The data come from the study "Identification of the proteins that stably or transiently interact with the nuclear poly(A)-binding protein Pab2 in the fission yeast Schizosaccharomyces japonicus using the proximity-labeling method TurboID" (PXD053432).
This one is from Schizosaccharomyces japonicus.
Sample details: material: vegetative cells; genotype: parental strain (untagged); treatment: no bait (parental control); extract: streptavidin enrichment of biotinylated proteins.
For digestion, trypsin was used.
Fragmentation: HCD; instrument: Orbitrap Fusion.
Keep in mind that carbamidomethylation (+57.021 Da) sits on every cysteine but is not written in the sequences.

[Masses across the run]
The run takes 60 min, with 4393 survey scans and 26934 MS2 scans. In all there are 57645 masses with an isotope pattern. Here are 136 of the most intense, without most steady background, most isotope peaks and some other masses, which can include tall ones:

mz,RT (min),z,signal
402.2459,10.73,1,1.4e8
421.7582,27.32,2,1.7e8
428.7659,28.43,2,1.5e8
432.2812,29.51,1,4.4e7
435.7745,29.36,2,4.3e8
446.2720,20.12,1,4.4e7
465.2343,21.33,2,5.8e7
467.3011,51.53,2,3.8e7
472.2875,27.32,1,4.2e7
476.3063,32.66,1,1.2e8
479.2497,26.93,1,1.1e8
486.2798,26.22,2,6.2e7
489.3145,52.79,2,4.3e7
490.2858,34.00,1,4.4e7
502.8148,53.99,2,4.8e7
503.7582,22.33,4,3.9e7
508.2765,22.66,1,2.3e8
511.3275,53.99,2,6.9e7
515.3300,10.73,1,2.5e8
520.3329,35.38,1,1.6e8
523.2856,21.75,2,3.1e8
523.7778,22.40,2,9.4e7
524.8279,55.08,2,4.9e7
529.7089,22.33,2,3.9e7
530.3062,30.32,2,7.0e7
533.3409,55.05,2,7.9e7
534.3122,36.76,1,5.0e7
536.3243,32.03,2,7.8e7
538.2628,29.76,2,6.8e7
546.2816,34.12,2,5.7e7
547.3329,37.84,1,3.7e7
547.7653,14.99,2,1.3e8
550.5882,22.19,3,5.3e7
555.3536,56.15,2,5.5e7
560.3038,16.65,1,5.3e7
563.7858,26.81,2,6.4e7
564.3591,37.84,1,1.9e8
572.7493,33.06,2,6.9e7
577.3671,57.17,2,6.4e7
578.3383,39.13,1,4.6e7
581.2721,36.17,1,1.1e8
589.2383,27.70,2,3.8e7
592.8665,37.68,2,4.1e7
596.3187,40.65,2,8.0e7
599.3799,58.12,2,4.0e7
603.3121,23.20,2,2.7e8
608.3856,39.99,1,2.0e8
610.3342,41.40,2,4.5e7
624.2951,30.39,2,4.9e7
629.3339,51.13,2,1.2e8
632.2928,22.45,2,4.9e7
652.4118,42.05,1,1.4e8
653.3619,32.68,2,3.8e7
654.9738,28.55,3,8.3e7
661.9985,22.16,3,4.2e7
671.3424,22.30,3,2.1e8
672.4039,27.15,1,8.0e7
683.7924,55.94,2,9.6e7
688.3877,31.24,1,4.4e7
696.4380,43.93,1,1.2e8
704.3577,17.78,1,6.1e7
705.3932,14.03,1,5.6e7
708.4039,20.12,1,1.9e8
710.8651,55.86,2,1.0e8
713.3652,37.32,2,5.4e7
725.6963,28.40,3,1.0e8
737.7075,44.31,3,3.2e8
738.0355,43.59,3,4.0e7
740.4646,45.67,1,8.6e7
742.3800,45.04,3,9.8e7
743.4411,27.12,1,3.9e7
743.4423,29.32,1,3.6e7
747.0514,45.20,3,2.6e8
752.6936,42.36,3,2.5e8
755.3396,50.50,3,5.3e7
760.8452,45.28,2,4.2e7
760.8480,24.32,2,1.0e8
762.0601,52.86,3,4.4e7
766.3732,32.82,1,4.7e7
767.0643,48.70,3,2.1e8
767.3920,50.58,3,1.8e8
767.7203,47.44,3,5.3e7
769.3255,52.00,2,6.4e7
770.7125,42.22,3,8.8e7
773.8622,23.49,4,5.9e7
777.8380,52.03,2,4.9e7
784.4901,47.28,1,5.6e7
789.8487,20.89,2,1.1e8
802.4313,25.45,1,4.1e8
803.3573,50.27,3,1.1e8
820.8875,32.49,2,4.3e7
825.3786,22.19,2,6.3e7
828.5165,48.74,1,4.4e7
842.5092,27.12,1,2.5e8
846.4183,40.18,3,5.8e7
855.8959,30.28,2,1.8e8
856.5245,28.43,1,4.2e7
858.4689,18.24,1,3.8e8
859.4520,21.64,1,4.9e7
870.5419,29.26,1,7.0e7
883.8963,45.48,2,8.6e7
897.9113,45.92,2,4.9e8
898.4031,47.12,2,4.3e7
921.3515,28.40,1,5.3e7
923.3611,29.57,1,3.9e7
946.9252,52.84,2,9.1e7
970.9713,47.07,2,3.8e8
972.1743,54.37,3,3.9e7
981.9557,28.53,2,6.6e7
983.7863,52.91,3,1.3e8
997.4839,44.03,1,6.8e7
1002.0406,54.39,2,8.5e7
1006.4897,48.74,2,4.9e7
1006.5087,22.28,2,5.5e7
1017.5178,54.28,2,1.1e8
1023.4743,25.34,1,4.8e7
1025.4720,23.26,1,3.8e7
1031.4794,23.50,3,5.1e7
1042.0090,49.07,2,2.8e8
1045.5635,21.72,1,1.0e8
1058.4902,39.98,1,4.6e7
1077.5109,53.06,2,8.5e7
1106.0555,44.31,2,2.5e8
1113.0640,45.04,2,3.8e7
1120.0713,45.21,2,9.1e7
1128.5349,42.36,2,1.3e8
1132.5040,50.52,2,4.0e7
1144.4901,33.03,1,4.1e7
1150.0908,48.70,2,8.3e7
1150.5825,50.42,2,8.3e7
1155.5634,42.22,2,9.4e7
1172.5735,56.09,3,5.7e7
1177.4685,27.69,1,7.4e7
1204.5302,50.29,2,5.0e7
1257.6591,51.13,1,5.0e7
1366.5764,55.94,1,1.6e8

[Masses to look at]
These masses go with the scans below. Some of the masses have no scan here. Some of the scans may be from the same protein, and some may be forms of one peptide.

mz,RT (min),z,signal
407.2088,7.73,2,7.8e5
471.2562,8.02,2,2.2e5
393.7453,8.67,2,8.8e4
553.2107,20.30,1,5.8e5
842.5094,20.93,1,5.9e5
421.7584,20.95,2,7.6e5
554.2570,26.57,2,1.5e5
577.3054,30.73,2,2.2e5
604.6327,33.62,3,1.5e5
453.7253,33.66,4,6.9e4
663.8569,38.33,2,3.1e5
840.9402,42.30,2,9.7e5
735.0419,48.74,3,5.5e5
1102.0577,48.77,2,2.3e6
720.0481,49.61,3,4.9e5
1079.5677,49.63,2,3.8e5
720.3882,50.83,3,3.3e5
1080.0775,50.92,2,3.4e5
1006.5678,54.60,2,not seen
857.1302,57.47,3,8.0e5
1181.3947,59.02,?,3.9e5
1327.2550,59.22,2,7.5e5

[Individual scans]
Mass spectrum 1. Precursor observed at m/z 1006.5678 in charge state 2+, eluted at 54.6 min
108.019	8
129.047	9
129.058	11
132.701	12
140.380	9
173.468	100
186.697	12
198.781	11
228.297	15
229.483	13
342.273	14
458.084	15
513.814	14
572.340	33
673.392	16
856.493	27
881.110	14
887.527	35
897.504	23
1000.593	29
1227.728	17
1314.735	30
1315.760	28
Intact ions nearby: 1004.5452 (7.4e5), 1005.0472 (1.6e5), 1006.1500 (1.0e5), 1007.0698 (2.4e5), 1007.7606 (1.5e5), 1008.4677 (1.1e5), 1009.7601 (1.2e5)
Annotated peaks: y5 = 572.340, y6 = 673.392, y8 = 887.527, y9 = 1000.593, y11 = 1227.728, y17-H2O²⁺ = 897.504
First choice: LSTPEAVSNIILTTPTNLK (prob. 0.90)

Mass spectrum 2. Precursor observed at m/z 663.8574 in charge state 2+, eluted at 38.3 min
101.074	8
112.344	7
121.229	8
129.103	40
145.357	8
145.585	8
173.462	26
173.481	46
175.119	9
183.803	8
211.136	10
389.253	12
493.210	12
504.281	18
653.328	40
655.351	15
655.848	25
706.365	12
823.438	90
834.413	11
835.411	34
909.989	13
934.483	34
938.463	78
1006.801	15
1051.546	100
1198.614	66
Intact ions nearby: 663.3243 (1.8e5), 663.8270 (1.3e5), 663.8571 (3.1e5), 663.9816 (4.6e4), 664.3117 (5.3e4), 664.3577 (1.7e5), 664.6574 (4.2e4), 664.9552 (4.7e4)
Annotated peaks: y1 = 175.119, y5 = 653.328, y7 = 823.438, y8 = 938.463, y9 = 1051.546, y10 = 1198.614, b3 = 389.253, b4 = 504.281, p-NH3²⁺ = 655.351
First choice: KFLDGIYVSER (prob. 0.99)

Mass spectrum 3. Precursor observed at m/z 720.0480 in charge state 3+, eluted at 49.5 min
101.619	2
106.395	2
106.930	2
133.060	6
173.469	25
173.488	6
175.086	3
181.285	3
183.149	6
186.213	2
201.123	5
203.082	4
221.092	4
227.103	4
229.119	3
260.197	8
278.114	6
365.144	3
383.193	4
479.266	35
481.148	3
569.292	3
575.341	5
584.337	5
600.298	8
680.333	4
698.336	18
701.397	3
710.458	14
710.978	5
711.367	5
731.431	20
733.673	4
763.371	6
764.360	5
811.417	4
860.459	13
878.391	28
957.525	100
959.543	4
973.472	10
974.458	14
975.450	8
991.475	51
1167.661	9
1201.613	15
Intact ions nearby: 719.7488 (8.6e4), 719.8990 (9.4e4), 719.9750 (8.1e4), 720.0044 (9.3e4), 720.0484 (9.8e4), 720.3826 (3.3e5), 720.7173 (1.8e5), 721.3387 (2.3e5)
Annotated peaks: y2 = 260.197, y5 = 575.341, y7 = 731.431, y9 = 957.525, y9²⁺ = 479.266, y11 = 1167.661, y11²⁺ = 584.337, b2 = 229.119, b7 = 878.391, b8 = 991.475, b10 = 1201.613, y15-NH3²⁺ = 811.417, b8-H2O = 973.472, a2 = 201.123, int PE = 227.103, int PEGV = 383.193
First choice: DIYKDENLPIPEGVTVDIK (prob. 0.99)

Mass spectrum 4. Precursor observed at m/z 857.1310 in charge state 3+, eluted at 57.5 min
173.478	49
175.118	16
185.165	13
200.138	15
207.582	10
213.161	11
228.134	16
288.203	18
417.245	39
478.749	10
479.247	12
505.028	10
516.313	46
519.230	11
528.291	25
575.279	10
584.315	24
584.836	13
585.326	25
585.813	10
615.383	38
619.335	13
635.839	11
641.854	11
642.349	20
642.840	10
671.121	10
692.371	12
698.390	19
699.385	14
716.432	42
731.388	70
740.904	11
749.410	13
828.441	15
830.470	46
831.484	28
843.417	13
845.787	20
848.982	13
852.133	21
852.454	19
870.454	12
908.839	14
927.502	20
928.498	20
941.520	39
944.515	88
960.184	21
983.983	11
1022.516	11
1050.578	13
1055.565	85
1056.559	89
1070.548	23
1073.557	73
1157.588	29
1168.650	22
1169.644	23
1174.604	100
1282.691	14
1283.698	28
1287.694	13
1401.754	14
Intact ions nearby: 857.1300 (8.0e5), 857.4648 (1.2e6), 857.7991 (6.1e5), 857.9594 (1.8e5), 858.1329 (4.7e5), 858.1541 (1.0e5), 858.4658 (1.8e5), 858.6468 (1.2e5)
Annotated peaks: y1 = 175.118, y2 = 288.203, y3 = 417.245, y4 = 516.313, y5 = 615.383, y6 = 716.432, y7 = 830.470, y8 = 944.515, y9 = 1073.557, y10 = 1174.604, y11 = 1287.694, b2 = 213.161, b5 = 584.315, b6 = 731.388, b7 = 828.441, b8 = 941.520, b9 = 1055.565, b9²⁺ = 528.291, b10 = 1168.650, b10²⁺ = 584.836, b11 = 1282.691, b11²⁺ = 641.854, b12²⁺ = 698.390, b15²⁺ = 870.454, y8-NH3 = 927.502, y10-NH3 = 1157.588, y11-NH3²⁺ = 635.839, y12-H2O²⁺ = 692.371, y13-NH3²⁺ = 749.410, a2 = 185.165, int IN-CO = 200.138, int IN = 228.134, int YAHF = 519.230, y8-NH3 M+1 = 928.498, b10 M+1 = 1169.644
First choice: LVYAHFPININLTENNTVVEIR (prob. 0.99)

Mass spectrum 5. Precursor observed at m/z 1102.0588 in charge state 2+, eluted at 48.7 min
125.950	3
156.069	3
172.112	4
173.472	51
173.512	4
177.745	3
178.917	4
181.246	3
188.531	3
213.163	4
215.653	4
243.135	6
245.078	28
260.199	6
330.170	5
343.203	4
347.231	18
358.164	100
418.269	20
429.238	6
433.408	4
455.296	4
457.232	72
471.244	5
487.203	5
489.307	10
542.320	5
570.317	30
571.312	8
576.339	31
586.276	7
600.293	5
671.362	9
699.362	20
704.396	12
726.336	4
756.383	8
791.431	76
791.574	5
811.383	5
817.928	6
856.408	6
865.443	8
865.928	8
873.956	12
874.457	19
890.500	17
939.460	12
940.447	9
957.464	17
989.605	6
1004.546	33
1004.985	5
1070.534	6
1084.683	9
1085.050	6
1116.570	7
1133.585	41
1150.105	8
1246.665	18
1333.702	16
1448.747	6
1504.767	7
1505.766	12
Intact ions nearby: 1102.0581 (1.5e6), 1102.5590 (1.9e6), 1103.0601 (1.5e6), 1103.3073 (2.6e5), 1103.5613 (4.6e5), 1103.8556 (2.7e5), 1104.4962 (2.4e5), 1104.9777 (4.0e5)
Annotated peaks: y2 = 260.199, y3 = 347.231, y4 = 418.269, y5 = 489.307, y6 = 576.339, y7 = 704.396, y8 = 791.431, y9 = 890.500, y10 = 1004.546, y11 = 1133.585, y12 = 1246.665, y13 = 1333.702, y15 = 1504.767, y17²⁺ = 873.956, b2 = 245.078, b3 = 358.164, b4 = 457.232, b5 = 570.317, b6 = 699.362, b7 = 756.383, b9 = 957.464, b10 = 1070.534, y11-NH3 = 1116.570, y17-NH3²⁺ = 865.443, a3 = 330.170, a4 = 429.238, a5 = 542.320, a6 = 671.362, int LV = 213.163, int EL = 243.135, y17²⁺ M+1 = 874.457, y15 M+1 = 1505.766
First choice: DELVLEGNSLENVSQSAASIK (prob. 0.99)

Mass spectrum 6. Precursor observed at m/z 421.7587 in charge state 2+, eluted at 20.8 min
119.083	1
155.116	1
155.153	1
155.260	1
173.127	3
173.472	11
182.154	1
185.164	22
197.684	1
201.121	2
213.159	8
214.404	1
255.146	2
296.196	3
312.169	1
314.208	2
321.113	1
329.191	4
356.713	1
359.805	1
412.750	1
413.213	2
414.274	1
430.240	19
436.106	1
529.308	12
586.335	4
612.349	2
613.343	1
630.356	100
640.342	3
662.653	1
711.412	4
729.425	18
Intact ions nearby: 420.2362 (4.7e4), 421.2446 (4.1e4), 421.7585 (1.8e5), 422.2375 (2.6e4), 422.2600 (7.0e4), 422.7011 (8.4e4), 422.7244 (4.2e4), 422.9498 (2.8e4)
Annotated peaks: y3 = 329.191, y4 = 430.240, y5 = 529.308, y6 = 630.356, y7 = 729.425, b2 = 213.159, b3 = 314.208, y2-NH3 = 255.146, y3-NH3 = 312.169, y4-NH3 = 413.213, y6-H2O = 612.349, y7-H2O = 711.412, b3-H2O = 296.196, a2 = 185.164, p-H2O²⁺ = 412.750, int VT-CO = 173.127, int VT = 201.121
First choice: IVTVTGPR (prob. 0.99)

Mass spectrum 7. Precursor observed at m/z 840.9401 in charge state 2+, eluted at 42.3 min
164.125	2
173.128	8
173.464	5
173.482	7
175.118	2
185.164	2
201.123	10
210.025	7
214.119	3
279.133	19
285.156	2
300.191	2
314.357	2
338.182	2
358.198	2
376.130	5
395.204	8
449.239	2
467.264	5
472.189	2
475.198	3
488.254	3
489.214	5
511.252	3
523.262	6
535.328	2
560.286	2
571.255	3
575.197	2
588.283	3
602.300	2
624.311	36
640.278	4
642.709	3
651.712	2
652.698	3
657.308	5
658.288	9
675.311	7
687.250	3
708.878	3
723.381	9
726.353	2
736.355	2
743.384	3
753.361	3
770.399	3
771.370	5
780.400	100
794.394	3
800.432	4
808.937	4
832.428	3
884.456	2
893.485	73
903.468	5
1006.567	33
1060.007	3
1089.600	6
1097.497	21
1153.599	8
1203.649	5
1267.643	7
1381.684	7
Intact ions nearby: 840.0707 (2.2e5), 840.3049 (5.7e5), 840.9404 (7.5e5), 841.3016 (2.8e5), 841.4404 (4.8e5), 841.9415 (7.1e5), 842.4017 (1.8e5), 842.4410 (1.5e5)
Annotated peaks: y1 = 175.118, y2 = 338.182, y3 = 395.204, y4 = 523.262, y5 = 624.311, y6 = 723.381, y7 = 780.400, y8 = 893.485, y9 = 1006.567, y10 = 1153.599, y11 = 1267.643, y12 = 1381.684, b2 = 201.123, b3 = 300.191, b6 = 675.311, y10-CH4SO = 1089.600, y11-CH4SO = 1203.649, b5-NH3 = 511.252, b6-H2O = 657.308, b6-NH3 = 658.288, b7-NH3 = 771.370, b8-NH3 = 884.456, a2 = 173.128, p-CH4SO²⁺ = 808.937, p-NH3²⁺ = 832.428, int VN = 214.119, int NNM(ox) = 376.130, int VNNM(ox) = 475.198, int NM(ox)II = 488.254, int NNM(ox)I = 489.214
First choice: SIVNNM(ox)IIGVTQGYR (prob. 0.99)

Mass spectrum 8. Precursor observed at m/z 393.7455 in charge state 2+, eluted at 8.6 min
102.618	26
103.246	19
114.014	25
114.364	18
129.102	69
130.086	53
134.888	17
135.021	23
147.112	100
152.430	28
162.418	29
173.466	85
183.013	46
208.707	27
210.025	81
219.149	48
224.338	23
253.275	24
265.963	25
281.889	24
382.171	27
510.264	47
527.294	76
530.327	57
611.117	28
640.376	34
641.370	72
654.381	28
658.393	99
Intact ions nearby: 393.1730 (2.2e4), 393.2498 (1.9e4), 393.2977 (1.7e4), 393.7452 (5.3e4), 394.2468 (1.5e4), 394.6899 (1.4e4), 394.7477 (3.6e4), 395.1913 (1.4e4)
Annotated peaks: y1 = 147.112, y5 = 530.327, y6 = 658.393, b5 = 527.294, b6 = 640.376, y1-H2O = 129.102, y1-NH3 = 130.086, y6-NH3 = 641.370, b5-NH3 = 510.264
First choice: KQGNVLK (prob. 0.80); none of these (prob. 0.20)

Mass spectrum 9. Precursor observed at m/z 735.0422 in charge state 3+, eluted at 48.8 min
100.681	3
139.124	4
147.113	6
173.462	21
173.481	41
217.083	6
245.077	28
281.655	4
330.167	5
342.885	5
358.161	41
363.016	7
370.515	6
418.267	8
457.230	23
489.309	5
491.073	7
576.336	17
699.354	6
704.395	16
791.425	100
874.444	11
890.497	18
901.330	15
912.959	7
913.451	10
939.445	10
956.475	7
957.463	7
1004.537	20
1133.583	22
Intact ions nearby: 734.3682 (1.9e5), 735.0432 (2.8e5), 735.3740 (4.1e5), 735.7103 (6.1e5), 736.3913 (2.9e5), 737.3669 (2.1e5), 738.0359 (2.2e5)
The same neutral mass as scan 5, in a different charge state and at about the same time. Shared peaks include that scan's y4, y5, y6, y7, y8, y9, y10 and y11.
Annotated peaks: y1 = 147.113, y4 = 418.267, y5 = 489.309, y6 = 576.336, y7 = 704.395, y8 = 791.425, y9 = 890.497, y10 = 1004.537, y11 = 1133.583, b2 = 245.077, b3 = 358.161, b4 = 457.230, b6 = 699.354, b9 = 957.463, b9-H2O = 939.445, a2 = 217.083, a3 = 330.167
First choice: DELVLEGNSLENVSQSAASIK (prob. 0.99)

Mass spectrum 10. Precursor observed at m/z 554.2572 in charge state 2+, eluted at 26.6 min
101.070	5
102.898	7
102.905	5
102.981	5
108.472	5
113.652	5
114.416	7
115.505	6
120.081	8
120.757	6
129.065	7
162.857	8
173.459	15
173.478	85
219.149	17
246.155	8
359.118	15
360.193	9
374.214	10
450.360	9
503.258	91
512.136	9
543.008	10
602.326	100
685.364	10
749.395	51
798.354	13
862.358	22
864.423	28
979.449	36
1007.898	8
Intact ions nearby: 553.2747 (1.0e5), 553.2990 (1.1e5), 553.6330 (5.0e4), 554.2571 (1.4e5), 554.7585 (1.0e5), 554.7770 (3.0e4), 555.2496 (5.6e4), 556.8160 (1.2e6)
Annotated peaks: y2 = 246.155, y3 = 374.214, y4 = 503.258, y5 = 602.326, y6 = 749.395, y7 = 864.423, y8 = 979.449, b2 = 129.065, b4 = 359.118, b8 = 862.358, a2 = 101.070, imm. F = 120.081
First choice: GADDFVEQAR (prob. 0.99)

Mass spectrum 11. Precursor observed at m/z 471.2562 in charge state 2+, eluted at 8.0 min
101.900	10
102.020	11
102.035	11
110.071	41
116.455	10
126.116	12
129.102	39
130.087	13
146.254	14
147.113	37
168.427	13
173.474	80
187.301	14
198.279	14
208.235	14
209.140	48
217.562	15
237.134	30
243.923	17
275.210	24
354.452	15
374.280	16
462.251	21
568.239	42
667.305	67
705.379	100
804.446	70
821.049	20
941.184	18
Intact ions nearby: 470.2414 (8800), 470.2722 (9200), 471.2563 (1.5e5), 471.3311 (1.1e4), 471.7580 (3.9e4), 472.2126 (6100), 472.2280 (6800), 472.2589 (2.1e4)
Annotated peaks: y1 = 147.113, y2 = 275.210, y3 = 374.280, y6 = 705.379, y7 = 804.446, b2 = 237.134, b5 = 568.239, b6 = 667.305, y1-H2O = 129.102, y1-NH3 = 130.087, a2 = 209.140, p-H2O²⁺ = 462.251, imm. H = 110.071
First choice: HVDSEVKK (prob. 0.99)

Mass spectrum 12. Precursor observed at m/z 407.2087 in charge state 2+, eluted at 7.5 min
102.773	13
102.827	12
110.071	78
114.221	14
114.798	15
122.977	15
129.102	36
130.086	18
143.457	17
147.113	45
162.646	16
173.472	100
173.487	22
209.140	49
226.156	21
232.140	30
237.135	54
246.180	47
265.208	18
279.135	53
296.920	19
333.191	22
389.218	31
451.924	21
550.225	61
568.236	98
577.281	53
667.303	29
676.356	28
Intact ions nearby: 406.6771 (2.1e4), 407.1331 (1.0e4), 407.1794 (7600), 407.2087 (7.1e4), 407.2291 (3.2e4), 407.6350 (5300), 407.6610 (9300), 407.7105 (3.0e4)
Against scan 11, the neutral mass is about 128.09 Da lighter. Shared peaks include that scan's b2, b5, b6 and y1. Moved by the same mass: that scan's y3 to 246.180 (y2 here), y6 to 577.281 (y5 here), y7 to 676.356 (y6 here).
Annotated peaks: y1 = 147.113, y2 = 246.180, y5 = 577.281, y6 = 676.356, b2 = 237.135, b5 = 568.236, b6 = 667.303, y1-H2O = 129.102, y1-NH3 = 130.086, b5-H2O = 550.225, a2 = 209.140, imm. H = 110.071
First choice: HVDSEVK (prob. 0.65); none of these (prob. 0.35)

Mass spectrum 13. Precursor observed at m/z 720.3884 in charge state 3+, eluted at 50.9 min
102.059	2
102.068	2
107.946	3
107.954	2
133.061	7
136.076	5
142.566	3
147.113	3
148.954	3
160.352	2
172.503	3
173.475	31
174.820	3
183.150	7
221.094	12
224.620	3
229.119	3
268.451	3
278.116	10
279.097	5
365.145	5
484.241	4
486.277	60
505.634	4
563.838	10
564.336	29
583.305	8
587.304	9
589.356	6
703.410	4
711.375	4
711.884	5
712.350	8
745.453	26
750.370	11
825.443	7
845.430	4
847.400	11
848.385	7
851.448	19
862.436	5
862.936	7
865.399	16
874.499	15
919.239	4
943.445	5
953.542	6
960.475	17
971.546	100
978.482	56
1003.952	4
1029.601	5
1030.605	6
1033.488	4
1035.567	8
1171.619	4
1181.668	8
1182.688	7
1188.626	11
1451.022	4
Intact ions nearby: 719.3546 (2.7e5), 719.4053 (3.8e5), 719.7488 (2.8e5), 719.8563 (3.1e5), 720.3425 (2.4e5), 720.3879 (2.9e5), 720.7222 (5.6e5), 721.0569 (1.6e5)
Annotated peaks: y1 = 147.113, y5 = 589.356, y7 = 745.453, y8 = 874.499, y9 = 971.546, y9²⁺ = 486.277, y11 = 1181.668, b2 = 229.119, b7 = 865.399, b8 = 978.482, b10 = 1188.626, y9-H2O = 953.542, b7-H2O = 847.400, b7-NH3 = 848.385, b8-H2O = 960.475, int PEGVT = 484.241, imm. Y = 136.076
First choice: DIYKDETLPIPEGVTVEIK (prob. 0.90)

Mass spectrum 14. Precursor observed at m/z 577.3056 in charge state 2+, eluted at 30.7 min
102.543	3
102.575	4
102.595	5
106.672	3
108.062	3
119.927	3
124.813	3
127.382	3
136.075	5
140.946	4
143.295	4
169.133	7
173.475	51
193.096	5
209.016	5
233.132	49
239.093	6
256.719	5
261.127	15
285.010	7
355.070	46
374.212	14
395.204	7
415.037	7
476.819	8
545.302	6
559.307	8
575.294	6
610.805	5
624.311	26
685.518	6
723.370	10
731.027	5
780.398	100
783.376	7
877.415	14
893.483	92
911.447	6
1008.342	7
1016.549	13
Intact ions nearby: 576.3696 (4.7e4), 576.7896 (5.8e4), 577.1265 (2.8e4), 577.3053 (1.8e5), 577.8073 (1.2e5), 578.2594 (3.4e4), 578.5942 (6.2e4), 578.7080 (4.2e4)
Compared with scan 7, the neutral mass is about 527.27 Da lighter. Recurring here: scan 7's y3, y5, y7 and y8.
Annotated peaks: y3 = 395.204, y5 = 624.311, y7 = 780.398, y8 = 893.483, b2 = 261.127, b3 = 374.212, a2 = 233.132, imm. Y = 136.075
First choice: M(ox)IIGVTQGYR (prob. 0.99)

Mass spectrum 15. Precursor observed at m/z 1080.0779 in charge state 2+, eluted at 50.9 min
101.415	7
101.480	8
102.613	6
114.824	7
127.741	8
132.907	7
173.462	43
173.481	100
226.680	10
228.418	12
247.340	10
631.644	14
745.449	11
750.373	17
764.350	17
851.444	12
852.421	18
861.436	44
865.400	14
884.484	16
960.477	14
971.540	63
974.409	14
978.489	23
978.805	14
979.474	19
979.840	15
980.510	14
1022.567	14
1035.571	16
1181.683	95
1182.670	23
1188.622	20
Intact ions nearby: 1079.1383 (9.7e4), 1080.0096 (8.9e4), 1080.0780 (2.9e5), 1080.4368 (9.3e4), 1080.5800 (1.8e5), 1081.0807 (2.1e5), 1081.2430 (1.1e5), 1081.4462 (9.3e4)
The same neutral mass as scan 13, at another charge and at about the same time. Recurring here: that scan's b7, b8, b10, y7, y9 and y11.
Annotated peaks: y7 = 745.449, y9 = 971.540, y11 = 1181.683, y16²⁺ = 884.484, y18²⁺ = 1022.567, b6 = 764.350, b7 = 865.400, b8 = 978.489, b10 = 1188.622, b8-H2O = 960.477
First choice: DIYKDETLPIPEGVTVEIK (prob. 0.90)

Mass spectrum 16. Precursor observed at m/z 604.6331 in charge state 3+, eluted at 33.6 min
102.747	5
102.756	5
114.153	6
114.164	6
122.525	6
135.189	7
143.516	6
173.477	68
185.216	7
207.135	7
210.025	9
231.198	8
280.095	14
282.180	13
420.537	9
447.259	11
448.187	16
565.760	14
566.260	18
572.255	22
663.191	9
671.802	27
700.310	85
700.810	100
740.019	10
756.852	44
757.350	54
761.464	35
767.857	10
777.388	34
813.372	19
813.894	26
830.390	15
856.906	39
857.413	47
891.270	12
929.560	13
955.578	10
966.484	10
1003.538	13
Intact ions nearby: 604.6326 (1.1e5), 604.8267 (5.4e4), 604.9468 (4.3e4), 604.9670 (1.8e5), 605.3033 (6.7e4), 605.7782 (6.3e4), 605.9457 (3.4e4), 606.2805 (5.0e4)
Annotated peaks: y6 = 830.390, y8²⁺ = 565.760, y10²⁺ = 671.802, y11²⁺ = 700.310, y12²⁺ = 756.852, y14²⁺ = 856.906, b3-H2O = 282.180, y8²⁺ M+1 = 566.260, y11²⁺ M+1 = 700.810, y12²⁺ M+1 = 757.350, y14²⁺ M+1 = 857.413
First choice: VSLLGPDHYQEHFNR (prob. 0.90)

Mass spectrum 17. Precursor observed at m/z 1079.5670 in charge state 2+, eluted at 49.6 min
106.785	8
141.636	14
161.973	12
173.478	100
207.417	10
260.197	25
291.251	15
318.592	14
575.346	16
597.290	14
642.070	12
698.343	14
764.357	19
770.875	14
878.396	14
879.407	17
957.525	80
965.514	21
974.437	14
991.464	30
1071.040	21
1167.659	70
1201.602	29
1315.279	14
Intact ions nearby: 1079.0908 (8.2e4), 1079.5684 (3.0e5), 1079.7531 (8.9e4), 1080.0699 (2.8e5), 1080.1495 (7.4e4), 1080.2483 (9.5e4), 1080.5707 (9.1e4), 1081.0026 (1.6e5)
The same neutral mass as scan 3, at another charge and at about the same time. Shared peaks include scan 3's b7, b8, b10, y2, y5, y9 and y11.
Annotated peaks: y2 = 260.197, y5 = 575.346, y9 = 957.525, y11 = 1167.659, y17²⁺ = 965.514, b6 = 764.357, b7 = 878.396, b8 = 991.464, b10 = 1201.602, b8-NH3 = 974.437, p-NH3²⁺ = 1071.040
First choice: DIYKDENLPIPEGVTVDIK (prob. 0.90)

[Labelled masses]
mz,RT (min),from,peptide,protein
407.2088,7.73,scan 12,HVDSEVK (uncertain),"rpl9a, if the peptide is right"
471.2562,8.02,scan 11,HVDSEVKK,rpl9a
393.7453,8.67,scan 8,KQGNVLK (uncertain),"rpl9a, if the peptide is right"
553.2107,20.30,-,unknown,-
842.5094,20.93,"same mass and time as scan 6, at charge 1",IVTVTGPR,rpl9a
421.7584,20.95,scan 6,IVTVTGPR,rpl9a
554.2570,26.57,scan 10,GADDFVEQAR,ilv6
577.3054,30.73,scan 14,M(ox)IIGVTQGYR,rpl9a
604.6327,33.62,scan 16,VSLLGPDHYQEHFNR,ilv6
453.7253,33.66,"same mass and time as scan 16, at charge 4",VSLLGPDHYQEHFNR,ilv6
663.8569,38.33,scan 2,KFLDGIYVSER,rpl9a
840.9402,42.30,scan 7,SIVNNM(ox)IIGVTQGYR,rpl9a
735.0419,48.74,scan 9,DELVLEGNSLENVSQSAASIK,rpl9a
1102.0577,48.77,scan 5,DELVLEGNSLENVSQSAASIK,rpl9a
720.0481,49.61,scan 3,DIYKDENLPIPEGVTVDIK,a variant or close relative of rpl9a
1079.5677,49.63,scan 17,DIYKDENLPIPEGVTVDIK,a variant or close relative of rpl9a
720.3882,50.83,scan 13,DIYKDETLPIPEGVTVEIK,rpl9a
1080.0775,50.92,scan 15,DIYKDETLPIPEGVTVEIK,rpl9a
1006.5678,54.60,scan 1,LSTPEAVSNIILTTPTNLK,ilv6
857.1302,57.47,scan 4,LVYAHFPININLTENNTVVEIR,rpl9a
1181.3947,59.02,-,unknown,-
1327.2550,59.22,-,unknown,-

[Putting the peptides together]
- Scans 1, 10 and 16: 3 peptides of Acetolactate synthase regulatory unit (ilv6, T0S103). These scans cover residues 47-65, 120-129 and 159-173 of its 290 residues.
- Scans 2, 3, 4, 5, 6, 7, 9, 11, 13, 14, 15 and 17: 9 peptides of 60S ribosomal protein L9 (rpl9a, B6JW59) or of its close relatives. Scans 8 and 12 may belong here too.